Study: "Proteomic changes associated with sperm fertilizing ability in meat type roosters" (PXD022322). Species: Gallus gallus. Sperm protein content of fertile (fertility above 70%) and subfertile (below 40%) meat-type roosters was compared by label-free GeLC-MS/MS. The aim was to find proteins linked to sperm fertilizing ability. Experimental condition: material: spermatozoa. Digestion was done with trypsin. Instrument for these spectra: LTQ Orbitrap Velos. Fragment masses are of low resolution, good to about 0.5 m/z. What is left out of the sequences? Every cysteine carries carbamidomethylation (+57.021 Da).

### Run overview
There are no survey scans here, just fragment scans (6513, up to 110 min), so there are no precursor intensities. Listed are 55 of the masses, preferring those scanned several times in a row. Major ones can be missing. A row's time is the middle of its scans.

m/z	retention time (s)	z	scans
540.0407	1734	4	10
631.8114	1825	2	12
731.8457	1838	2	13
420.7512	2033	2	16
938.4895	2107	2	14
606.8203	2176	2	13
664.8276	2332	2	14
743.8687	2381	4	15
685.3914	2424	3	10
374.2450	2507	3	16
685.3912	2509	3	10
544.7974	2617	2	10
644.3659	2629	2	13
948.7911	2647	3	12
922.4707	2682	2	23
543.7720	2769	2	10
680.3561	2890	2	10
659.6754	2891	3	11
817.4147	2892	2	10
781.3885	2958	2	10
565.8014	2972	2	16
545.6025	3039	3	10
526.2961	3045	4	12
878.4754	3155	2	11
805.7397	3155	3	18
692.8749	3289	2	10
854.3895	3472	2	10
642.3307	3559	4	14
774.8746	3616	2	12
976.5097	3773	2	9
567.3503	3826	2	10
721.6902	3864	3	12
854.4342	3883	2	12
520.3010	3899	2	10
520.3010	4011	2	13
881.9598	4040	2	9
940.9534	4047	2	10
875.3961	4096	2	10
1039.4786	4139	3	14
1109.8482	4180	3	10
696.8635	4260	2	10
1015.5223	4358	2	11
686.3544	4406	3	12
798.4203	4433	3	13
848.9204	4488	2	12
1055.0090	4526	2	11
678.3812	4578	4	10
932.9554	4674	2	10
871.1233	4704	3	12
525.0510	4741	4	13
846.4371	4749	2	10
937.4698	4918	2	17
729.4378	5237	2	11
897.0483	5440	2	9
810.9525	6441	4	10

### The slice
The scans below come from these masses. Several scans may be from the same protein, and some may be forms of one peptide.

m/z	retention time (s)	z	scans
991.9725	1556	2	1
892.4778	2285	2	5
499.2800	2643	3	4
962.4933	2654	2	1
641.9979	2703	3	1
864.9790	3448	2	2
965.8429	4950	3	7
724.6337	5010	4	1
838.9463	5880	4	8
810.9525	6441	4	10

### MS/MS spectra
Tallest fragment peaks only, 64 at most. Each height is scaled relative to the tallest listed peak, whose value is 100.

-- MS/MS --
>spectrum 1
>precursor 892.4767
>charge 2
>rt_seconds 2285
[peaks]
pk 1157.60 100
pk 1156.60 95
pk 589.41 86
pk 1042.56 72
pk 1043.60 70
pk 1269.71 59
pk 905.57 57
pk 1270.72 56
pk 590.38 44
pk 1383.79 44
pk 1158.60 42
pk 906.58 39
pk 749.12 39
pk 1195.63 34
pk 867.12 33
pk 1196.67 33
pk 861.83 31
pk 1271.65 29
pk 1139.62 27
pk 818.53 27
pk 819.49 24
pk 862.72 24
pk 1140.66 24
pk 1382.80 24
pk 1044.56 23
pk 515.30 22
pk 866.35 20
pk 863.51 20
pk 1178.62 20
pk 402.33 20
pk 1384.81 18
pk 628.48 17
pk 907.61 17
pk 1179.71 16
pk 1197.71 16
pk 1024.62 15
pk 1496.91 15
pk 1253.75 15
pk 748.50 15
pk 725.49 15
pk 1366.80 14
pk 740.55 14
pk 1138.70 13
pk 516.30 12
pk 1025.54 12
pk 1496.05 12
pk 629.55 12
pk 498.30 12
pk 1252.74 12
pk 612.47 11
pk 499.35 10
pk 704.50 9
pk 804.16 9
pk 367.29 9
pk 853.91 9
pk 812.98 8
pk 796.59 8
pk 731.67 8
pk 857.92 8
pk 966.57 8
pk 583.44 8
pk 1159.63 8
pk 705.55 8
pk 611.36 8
Assignment: CKLLLNHSNDLSTIR (confidence 99%)
Fragment assignments:
| m/z | ion |
|---|---|
| 589.41 | y5 |
| 704.50 | y6 |
| 818.53 | y7 |
| 905.57 | y8 |
| 1042.56 | y9 |
| 1156.60 | y10 |
| 1269.71 | y11 |
| 1382.80 | y12 |
| 748.50 | y13²⁺ |
| 402.33 | b3 |
| 515.30 | b4 |
| 628.48 | b5 |
| 966.57 | b8 |
| 1195.63 | b10 |
| 1496.91 | b13 |
| 1139.62 | y10-NH3 |
| 498.30 | b4-NH3 |
| 611.36 | b5-NH3 |
| 725.49 | b6-NH3 |
| 1178.62 | b10-NH3 |
| 590.38 | y5 13C |
| 906.58 | y8 13C |
| 1140.66 | y10-NH3 13C |
| 1179.71 | b10-NH3 13C |
| 1196.67 | b10 13C |
| 1270.72 | y11 13C |

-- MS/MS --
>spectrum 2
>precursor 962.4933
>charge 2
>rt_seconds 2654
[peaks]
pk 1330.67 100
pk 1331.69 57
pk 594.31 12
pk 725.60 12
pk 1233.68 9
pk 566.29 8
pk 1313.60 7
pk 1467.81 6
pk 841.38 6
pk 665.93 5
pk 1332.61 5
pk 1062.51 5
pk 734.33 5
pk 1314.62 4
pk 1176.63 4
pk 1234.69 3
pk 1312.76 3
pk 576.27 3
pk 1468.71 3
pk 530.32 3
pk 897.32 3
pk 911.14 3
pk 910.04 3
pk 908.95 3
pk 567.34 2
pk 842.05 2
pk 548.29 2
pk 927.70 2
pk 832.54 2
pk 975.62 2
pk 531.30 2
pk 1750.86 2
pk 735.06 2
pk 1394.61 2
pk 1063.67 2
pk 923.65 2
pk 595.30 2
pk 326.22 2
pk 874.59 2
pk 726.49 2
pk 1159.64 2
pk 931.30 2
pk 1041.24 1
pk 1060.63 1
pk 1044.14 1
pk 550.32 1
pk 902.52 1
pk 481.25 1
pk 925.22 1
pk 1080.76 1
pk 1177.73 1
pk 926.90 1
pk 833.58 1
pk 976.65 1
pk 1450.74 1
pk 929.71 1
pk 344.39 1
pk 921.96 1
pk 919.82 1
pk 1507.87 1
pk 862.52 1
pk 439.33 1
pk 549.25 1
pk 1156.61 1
Assignment: LETLHPGNSTTNEILER (confidence 99%)
Fragment assignments:
| m/z | ion |
|---|---|
| 530.32 | y4 |
| 975.62 | y8 |
| 1062.51 | y9 |
| 1176.63 | y10 |
| 1233.68 | y11 |
| 1330.67 | y12 |
| 665.93 | y12²⁺ |
| 1467.81 | y13 |
| 734.33 | y13²⁺ |
| 841.38 | y15²⁺ |
| 594.31 | b5 |
| 1312.76 | y12-H2O |
| 1313.60 | y12-NH3 |
| 725.60 | y13-H2O²⁺ |
| 832.54 | y15-H2O²⁺ |
| 576.27 | b5-H2O |
| 566.29 | a5 |
| 595.30 | b5 13C |
| 976.65 | y8 13C |
| 1063.67 | y9 13C |
| 1177.73 | y10 13C |
| 1234.69 | y11 13C |
| 1314.62 | y12-NH3 13C |
| 1331.69 | y12 13C |
| 1468.71 | y13 13C |

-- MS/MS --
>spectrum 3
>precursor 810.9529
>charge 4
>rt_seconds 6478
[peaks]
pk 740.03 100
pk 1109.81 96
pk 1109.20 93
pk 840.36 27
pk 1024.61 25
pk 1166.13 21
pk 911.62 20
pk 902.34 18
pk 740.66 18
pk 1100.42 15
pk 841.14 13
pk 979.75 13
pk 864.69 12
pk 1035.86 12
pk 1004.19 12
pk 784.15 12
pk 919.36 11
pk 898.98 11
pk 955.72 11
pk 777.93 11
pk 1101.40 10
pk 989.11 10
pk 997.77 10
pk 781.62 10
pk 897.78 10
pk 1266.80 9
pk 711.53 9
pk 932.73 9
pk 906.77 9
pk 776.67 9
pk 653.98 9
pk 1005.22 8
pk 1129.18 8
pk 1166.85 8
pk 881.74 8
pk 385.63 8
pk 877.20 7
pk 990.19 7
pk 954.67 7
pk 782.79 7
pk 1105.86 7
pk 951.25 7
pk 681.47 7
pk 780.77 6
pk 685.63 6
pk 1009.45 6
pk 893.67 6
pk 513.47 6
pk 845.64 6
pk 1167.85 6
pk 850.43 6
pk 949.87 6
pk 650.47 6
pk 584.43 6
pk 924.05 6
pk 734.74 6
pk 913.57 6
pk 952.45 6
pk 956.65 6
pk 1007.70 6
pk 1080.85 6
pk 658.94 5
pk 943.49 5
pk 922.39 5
Assignment: NHFGGVVSLIPIVLDGVKEWLSHTEKLPR (confidence 90%)
Fragment assignments:
| m/z | ion |
|---|---|
| 1266.80 | y10 |
| 840.36 | y14²⁺ |
| 954.67 | y16²⁺ |
| 1004.19 | y17²⁺ |
| 1109.20 | y19²⁺ |
| 740.03 | y19³⁺ |
| 1166.13 | y20²⁺ |
| 711.53 | b7 |
| 911.62 | b9 |
| 1024.61 | b10 |
| 781.62 | b15²⁺ |

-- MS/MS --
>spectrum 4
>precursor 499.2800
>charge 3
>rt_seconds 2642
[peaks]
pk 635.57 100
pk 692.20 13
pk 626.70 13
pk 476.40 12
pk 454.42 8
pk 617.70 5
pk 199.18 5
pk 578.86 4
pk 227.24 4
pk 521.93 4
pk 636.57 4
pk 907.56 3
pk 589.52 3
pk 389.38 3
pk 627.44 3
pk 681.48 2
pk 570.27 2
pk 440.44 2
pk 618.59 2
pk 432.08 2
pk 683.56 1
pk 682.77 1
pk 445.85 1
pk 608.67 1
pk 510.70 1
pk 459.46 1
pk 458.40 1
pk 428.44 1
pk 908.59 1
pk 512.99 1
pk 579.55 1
Compared with scan 1, the neutral mass is about 288.12 Da lighter. Recurring here: scan 1's y5. Moved by the same mass: that scan's b4 to 227.24 (b2 here), b10 to 907.56 (b8 here).
Assignment: LLLNHSNDLSTIR (confidence 99%)
Fragment assignments:
| m/z | ion |
|---|---|
| 389.38 | y3 |
| 476.40 | y4 |
| 589.52 | y5 |
| 521.93 | y9²⁺ |
| 578.86 | y10²⁺ |
| 635.57 | y11²⁺ |
| 692.20 | y12²⁺ |
| 227.24 | b2 |
| 454.42 | b4 |
| 907.56 | b8 |
| 626.70 | y11-H2O²⁺ |
| 908.59 | b8 13C |

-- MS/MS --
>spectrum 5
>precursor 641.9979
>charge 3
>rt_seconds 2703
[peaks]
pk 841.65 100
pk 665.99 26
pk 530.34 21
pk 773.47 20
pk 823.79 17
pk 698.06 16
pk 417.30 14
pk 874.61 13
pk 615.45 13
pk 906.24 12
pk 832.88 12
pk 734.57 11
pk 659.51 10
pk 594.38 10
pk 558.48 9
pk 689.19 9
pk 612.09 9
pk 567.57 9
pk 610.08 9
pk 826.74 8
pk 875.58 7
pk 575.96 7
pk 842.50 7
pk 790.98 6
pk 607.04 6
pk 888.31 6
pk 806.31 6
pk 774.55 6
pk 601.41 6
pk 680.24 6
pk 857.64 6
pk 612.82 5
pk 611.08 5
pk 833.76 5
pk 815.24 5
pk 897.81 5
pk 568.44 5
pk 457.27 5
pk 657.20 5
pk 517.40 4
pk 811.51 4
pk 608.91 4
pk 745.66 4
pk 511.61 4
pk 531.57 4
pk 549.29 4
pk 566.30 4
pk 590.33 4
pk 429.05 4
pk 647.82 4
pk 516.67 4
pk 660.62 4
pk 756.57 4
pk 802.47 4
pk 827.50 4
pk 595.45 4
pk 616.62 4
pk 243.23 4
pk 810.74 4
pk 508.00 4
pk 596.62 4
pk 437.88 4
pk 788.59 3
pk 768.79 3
The same neutral mass as scan 2, at another charge. Recurring here: that scan's b5, y4, y12²⁺, y13²⁺ and y15²⁺.
Assignment: LETLHPGNSTTNEILER (confidence 99%)
Fragment assignments:
| m/z | ion |
|---|---|
| 417.30 | y3 |
| 530.34 | y4 |
| 659.51 | y5 |
| 773.47 | y6 |
| 874.61 | y7 |
| 665.99 | y12²⁺ |
| 734.57 | y13²⁺ |
| 790.98 | y14²⁺ |
| 841.65 | y15²⁺ |
| 906.24 | y16²⁺ |
| 243.23 | b2 |
| 457.27 | b4 |
| 594.38 | b5 |
| 698.06 | b13²⁺ |
| 567.57 | b11-H2O²⁺ |
| 595.45 | b5 13C |
| 660.62 | y5 13C |
| 774.55 | y6 13C |

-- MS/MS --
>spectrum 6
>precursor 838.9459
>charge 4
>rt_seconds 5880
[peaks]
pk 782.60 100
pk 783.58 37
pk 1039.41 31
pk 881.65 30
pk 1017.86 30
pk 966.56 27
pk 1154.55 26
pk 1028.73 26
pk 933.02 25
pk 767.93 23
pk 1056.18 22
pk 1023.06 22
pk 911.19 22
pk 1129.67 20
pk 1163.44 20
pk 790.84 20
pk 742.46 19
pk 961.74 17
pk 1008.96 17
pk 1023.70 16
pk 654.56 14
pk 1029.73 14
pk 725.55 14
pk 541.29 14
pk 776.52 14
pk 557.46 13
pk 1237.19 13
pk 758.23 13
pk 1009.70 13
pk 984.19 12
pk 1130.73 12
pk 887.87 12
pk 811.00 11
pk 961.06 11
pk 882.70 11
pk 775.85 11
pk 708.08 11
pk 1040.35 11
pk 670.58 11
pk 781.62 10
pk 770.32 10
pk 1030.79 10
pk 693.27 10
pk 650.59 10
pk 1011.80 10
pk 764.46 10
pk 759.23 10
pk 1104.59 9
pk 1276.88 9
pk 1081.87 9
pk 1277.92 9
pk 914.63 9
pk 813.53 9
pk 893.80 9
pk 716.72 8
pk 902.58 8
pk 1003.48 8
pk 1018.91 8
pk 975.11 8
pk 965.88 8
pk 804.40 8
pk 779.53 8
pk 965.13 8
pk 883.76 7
Assignment: DTLKVIEDNYKLFLQQQFTFVGALQHTR (confidence 99%)
Fragment assignments:
| m/z | ion |
|---|---|
| 541.29 | y4 |
| 654.56 | y5 |
| 725.55 | y6 |
| 782.60 | y7 |
| 881.65 | y8 |
| 1028.73 | y9 |
| 1129.67 | y10 |
| 1276.88 | y11 |
| 887.87 | y15²⁺ |
| 961.06 | y16²⁺ |
| 1017.86 | y17²⁺ |
| 1081.87 | y18²⁺ |
| 557.46 | b5 |
| 670.58 | b6 |
| 914.63 | b8 |
| 911.19 | b15²⁺ |
| 975.11 | b16²⁺ |
| 1039.41 | b17²⁺ |
| 781.62 | b7-H2O |
| 1163.44 | y19²⁺ or b19²⁺ |
| 783.58 | y7 13C |
| 882.70 | y8 13C |
| 1029.73 | y9 13C |
| 1130.73 | y10 13C |

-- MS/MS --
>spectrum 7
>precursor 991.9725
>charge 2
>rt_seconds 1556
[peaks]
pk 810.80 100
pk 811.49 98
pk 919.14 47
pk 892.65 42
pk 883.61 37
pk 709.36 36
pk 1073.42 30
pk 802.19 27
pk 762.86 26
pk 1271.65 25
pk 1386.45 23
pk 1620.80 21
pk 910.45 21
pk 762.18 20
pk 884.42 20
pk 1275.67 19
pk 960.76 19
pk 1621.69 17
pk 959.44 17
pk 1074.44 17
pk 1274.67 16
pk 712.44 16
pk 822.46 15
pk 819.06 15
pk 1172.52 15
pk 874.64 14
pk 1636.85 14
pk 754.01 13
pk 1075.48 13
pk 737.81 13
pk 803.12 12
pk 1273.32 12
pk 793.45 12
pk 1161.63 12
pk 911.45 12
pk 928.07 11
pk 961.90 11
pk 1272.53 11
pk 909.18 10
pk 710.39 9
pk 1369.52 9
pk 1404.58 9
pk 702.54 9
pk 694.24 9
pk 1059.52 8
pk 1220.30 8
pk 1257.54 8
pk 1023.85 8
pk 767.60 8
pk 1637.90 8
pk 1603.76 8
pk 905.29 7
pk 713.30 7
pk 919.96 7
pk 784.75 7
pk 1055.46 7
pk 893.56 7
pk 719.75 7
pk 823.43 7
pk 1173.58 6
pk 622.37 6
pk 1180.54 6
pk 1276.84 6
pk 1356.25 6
Assignment: AKYPHDVVNHLSCDEAK (confidence 99%)
Fragment assignments:
| m/z | ion |
|---|---|
| 622.37 | y5 |
| 709.36 | y6 |
| 822.46 | y7 |
| 959.44 | y8 |
| 1073.42 | y9 |
| 1172.52 | y10 |
| 1271.65 | y11 |
| 1620.80 | y14 |
| 810.80 | y14²⁺ |
| 892.65 | y15²⁺ |
| 712.44 | b6 |
| 811.49 | b7 |
| 910.45 | b8 |
| 1161.63 | b10 |
| 1274.67 | b11 |
| 1636.85 | b14 |
| 819.06 | b14²⁺ |
| 919.14 | b16²⁺ |
| 1055.46 | y9-H2O |
| 1603.76 | y14-NH3 |
| 793.45 | b7-H2O |
| 883.61 | b15²⁺ or y15-H2O²⁺ |
| 710.39 | y6 13C |
| 713.30 | b6 13C |
| 823.43 | y7 13C |
| 911.45 | b8 13C |
| 1074.44 | y9 13C |
| 1173.58 | y10 13C |
| 1272.53 | y11 13C |
| 1621.69 | y14 13C |
| 1637.90 | b14 13C |

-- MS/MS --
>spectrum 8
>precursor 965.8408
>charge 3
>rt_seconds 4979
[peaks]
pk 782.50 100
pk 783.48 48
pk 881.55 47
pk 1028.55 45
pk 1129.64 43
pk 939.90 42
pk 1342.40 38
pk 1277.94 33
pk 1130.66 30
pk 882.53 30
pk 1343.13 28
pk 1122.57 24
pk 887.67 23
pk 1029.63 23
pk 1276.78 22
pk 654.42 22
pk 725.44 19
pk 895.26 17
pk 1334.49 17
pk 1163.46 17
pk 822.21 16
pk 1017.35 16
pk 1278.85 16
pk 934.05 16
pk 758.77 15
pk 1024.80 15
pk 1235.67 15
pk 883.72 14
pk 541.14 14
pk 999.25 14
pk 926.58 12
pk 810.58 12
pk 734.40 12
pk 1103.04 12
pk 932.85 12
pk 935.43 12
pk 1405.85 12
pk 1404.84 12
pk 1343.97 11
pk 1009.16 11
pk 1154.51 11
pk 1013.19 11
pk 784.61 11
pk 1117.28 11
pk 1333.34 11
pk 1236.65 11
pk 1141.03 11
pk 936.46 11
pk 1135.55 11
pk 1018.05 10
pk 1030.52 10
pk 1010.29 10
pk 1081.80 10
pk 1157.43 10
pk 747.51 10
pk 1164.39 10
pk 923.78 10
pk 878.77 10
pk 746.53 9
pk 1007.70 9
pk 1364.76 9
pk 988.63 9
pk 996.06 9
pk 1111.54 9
Relative to scan 6, this peptide measures about 457.25 Da lighter. Recurring here: that scan's y6, y7, y8, y9, y10, y11, y15²⁺ and y18²⁺. Moved by the same mass, divided by the ion's charge: scan 6's b16²⁺ to 746.53 (b12²⁺ here), b17²⁺ to 810.58 (b13²⁺ here).
Assignment: VIEDNYKLFLQQQFTFVGALQHTR (confidence 99%)
Fragment assignments:
| m/z | ion |
|---|---|
| 654.42 | y5 |
| 725.44 | y6 |
| 782.50 | y7 |
| 881.55 | y8 |
| 1028.55 | y9 |
| 1129.64 | y10 |
| 1276.78 | y11 |
| 1404.84 | y12 |
| 887.67 | y15²⁺ |
| 1081.80 | y18²⁺ |
| 1163.46 | y19²⁺ |
| 1277.94 | y21²⁺ |
| 1342.40 | y22²⁺ |
| 734.40 | b6 |
| 1122.57 | b9 |
| 1235.67 | b10 |
| 746.53 | b12²⁺ |
| 810.58 | b13²⁺ |
| 783.48 | y7 13C |
| 882.53 | y8 13C |
| 1029.63 | y9 13C |
| 1130.66 | y10 13C |
| 1236.65 | b10 13C |
| 1405.85 | y12 13C |

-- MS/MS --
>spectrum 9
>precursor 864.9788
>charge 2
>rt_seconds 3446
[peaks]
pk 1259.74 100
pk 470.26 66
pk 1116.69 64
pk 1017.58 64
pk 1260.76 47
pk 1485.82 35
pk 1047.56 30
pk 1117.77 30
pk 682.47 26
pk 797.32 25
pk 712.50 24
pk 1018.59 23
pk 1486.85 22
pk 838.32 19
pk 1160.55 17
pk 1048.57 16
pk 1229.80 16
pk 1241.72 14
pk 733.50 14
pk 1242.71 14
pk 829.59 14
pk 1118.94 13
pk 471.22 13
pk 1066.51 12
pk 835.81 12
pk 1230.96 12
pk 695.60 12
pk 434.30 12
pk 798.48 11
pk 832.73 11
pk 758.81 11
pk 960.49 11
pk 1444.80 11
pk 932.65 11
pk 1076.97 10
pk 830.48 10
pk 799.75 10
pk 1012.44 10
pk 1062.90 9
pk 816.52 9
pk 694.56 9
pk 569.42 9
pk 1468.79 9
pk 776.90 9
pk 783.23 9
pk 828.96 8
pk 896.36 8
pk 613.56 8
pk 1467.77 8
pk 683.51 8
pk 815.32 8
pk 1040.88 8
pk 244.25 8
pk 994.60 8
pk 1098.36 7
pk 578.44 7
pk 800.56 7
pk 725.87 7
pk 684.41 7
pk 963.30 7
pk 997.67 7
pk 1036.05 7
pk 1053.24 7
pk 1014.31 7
Assignment: KGVNTLVGYDLVPEPK (confidence 99%)
Fragment assignments:
| m/z | ion |
|---|---|
| 244.25 | y2 |
| 470.26 | y4 |
| 569.42 | y5 |
| 682.47 | y6 |
| 960.49 | y8 |
| 1017.58 | y9 |
| 1116.69 | y10 |
| 1229.80 | y11 |
| 1444.80 | y13 |
| 613.56 | b6 |
| 712.50 | b7 |
| 932.65 | b9 |
| 1047.56 | b10 |
| 1160.55 | b11 |
| 1259.74 | b12 |
| 1485.82 | b14 |
| 694.56 | b7-H2O |
| 1241.72 | b12-H2O |
| 1467.77 | b14-H2O |
| 1468.79 | b14-NH3 |
| 471.22 | y4 13C |
| 683.51 | y6 13C |
| 1018.59 | y9 13C |
| 1048.57 | b10 13C |
| 1117.77 | y10 13C |
| 1230.96 | y11 13C |
| 1260.76 | b12 13C |
| 1486.85 | b14 13C |

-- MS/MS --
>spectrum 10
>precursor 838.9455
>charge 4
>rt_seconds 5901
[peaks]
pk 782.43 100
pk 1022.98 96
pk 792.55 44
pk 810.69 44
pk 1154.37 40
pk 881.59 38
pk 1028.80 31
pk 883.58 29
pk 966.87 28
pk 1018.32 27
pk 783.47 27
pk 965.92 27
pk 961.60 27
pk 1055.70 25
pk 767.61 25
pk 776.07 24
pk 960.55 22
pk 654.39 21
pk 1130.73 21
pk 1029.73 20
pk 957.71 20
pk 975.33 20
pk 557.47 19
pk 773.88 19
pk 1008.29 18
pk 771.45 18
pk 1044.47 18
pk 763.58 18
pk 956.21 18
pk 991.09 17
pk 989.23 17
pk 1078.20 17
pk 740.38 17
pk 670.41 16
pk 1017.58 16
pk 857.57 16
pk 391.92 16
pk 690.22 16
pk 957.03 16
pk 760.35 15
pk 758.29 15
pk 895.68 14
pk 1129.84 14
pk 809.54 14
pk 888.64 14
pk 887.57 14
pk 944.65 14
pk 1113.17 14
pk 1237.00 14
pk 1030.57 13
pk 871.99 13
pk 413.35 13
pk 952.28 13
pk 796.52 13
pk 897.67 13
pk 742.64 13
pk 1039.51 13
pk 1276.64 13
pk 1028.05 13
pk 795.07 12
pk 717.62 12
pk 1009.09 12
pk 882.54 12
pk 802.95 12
Same precursor as scan 6 and at about the same time. The peaks in common include that scan's y5, y7, y8, y9, y10, y11, y15²⁺ and y17²⁺.
Assignment: DTLKVIEDNYKLFLQQQFTFVGALQHTR (confidence 99%)
Fragment assignments:
| m/z | ion |
|---|---|
| 413.35 | y3 |
| 654.39 | y5 |
| 782.43 | y7 |
| 881.59 | y8 |
| 1028.80 | y9 |
| 1129.84 | y10 |
| 1276.64 | y11 |
| 887.57 | y15²⁺ |
| 1017.58 | y17²⁺ |
| 557.47 | b5 |
| 670.41 | b6 |
| 975.33 | b16²⁺ |
| 1039.51 | b17²⁺ |
| 1237.00 | b20²⁺ |
| 776.07 | y19³⁺ or b19³⁺ |
| 1154.37 | b19-H2O²⁺ or y19-H2O²⁺ |
| 783.47 | y7 13C |
| 882.54 | y8 13C |
| 1029.73 | y9 13C |

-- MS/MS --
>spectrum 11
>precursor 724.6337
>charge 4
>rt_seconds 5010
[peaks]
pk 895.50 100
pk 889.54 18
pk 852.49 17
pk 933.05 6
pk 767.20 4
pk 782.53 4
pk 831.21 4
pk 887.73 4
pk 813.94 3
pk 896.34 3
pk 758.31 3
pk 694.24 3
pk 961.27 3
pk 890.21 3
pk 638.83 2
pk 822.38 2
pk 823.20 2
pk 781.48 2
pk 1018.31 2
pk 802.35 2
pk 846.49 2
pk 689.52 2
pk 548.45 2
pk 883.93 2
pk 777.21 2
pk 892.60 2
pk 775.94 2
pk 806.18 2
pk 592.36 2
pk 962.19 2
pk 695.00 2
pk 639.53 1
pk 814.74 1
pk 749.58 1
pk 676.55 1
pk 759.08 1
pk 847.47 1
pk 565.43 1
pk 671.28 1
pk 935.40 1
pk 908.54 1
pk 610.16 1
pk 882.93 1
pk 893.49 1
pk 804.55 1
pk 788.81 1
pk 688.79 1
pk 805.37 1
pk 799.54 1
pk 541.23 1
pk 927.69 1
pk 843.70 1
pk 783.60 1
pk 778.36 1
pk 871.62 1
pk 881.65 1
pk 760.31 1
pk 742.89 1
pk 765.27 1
Compared with scan 6, this peptide measures about 457.25 Da lighter. The peaks in common include scan 6's y7, y15²⁺ and y16²⁺.
Assignment: VIEDNYKLFLQQQFTFVGALQHTR (confidence 99%)
Fragment assignments:
| m/z | ion |
|---|---|
| 782.53 | y7 |
| 638.83 | y11²⁺ |
| 831.21 | y14²⁺ |
| 887.73 | y15²⁺ |
| 961.27 | y16²⁺ |
| 852.49 | y21³⁺ |
| 895.50 | y22³⁺ |
| 889.54 | y22-H2O³⁺ or y22-NH3³⁺ |
| 783.60 | y7 13C |

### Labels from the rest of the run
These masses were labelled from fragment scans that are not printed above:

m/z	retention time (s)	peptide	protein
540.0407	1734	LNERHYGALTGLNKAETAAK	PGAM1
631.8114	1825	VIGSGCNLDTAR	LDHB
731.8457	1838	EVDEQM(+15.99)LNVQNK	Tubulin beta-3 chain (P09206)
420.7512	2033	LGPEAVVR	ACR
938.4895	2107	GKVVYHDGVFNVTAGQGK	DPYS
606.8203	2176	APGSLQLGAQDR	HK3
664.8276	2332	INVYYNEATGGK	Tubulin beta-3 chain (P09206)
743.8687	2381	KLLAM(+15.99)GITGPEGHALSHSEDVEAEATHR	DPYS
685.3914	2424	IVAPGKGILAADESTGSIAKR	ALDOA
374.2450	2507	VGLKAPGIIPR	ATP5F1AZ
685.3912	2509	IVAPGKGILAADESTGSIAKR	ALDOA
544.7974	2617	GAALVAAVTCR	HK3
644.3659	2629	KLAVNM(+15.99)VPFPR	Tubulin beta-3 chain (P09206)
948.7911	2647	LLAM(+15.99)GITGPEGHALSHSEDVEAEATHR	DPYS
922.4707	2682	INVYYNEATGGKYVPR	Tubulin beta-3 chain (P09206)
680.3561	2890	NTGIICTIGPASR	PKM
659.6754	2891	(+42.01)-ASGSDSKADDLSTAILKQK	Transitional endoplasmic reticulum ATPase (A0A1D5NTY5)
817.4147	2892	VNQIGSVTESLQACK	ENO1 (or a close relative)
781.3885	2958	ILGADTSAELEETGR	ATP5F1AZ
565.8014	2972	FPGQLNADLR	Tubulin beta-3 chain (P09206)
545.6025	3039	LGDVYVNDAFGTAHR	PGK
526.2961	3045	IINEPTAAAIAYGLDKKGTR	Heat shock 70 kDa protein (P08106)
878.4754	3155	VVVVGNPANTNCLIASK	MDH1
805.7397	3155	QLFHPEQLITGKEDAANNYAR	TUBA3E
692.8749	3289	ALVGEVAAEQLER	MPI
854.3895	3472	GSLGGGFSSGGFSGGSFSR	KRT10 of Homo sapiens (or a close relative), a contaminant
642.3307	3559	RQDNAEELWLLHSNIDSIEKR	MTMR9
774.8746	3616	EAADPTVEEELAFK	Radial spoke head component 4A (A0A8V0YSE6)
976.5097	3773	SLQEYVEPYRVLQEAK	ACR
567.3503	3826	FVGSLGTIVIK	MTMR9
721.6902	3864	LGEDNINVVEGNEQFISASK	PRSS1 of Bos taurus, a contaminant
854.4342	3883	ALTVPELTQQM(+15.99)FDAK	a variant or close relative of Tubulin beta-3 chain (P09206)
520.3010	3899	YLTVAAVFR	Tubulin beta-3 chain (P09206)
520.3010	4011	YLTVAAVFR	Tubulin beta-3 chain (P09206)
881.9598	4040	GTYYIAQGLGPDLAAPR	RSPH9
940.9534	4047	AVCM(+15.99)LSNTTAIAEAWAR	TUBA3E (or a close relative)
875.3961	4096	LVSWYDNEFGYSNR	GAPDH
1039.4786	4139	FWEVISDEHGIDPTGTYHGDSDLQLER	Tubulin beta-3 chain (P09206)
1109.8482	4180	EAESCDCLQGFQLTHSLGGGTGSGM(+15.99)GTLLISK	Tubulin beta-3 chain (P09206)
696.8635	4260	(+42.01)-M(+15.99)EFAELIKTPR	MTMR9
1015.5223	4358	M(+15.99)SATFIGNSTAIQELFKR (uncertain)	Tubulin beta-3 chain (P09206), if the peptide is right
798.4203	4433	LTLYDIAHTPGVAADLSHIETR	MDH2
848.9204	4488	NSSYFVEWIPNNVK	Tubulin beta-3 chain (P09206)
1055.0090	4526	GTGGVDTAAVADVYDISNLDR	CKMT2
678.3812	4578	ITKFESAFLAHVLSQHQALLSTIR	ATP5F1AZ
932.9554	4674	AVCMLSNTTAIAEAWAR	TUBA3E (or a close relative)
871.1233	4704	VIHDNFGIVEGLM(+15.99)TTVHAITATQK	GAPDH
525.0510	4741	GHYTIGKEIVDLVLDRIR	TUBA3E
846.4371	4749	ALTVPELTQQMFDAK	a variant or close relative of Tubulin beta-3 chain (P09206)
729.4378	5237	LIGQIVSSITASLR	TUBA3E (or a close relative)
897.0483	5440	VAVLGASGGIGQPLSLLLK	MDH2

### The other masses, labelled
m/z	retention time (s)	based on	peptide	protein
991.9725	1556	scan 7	AKYPHDVVNHLSCDEAK	SPACA9
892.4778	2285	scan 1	CKLLLNHSNDLSTIR	SPACA9
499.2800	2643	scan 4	LLLNHSNDLSTIR	SPACA9
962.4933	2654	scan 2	LETLHPGNSTTNEILER	SPACA9
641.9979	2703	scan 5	LETLHPGNSTTNEILER	SPACA9
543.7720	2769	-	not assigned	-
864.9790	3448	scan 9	KGVNTLVGYDLVPEPK	COX5A
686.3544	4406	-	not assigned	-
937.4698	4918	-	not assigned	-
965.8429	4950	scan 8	VIEDNYKLFLQQQFTFVGALQHTR	SPACA9
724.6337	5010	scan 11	VIEDNYKLFLQQQFTFVGALQHTR	SPACA9
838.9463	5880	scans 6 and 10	DTLKVIEDNYKLFLQQQFTFVGALQHTR	SPACA9
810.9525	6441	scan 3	NHFGGVVSLIPIVLDGVKEWLSHTEKLPR	SPACA9

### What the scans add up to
- Scans 1, 2, 3, 4, 5, 6, 7, 8, 10 and 11: 7 peptides of Sperm acrosome associated 9 (SPACA9, A0A8V1AHR8). These scans cover residues 6-33 and 83-160 of its 243 residues.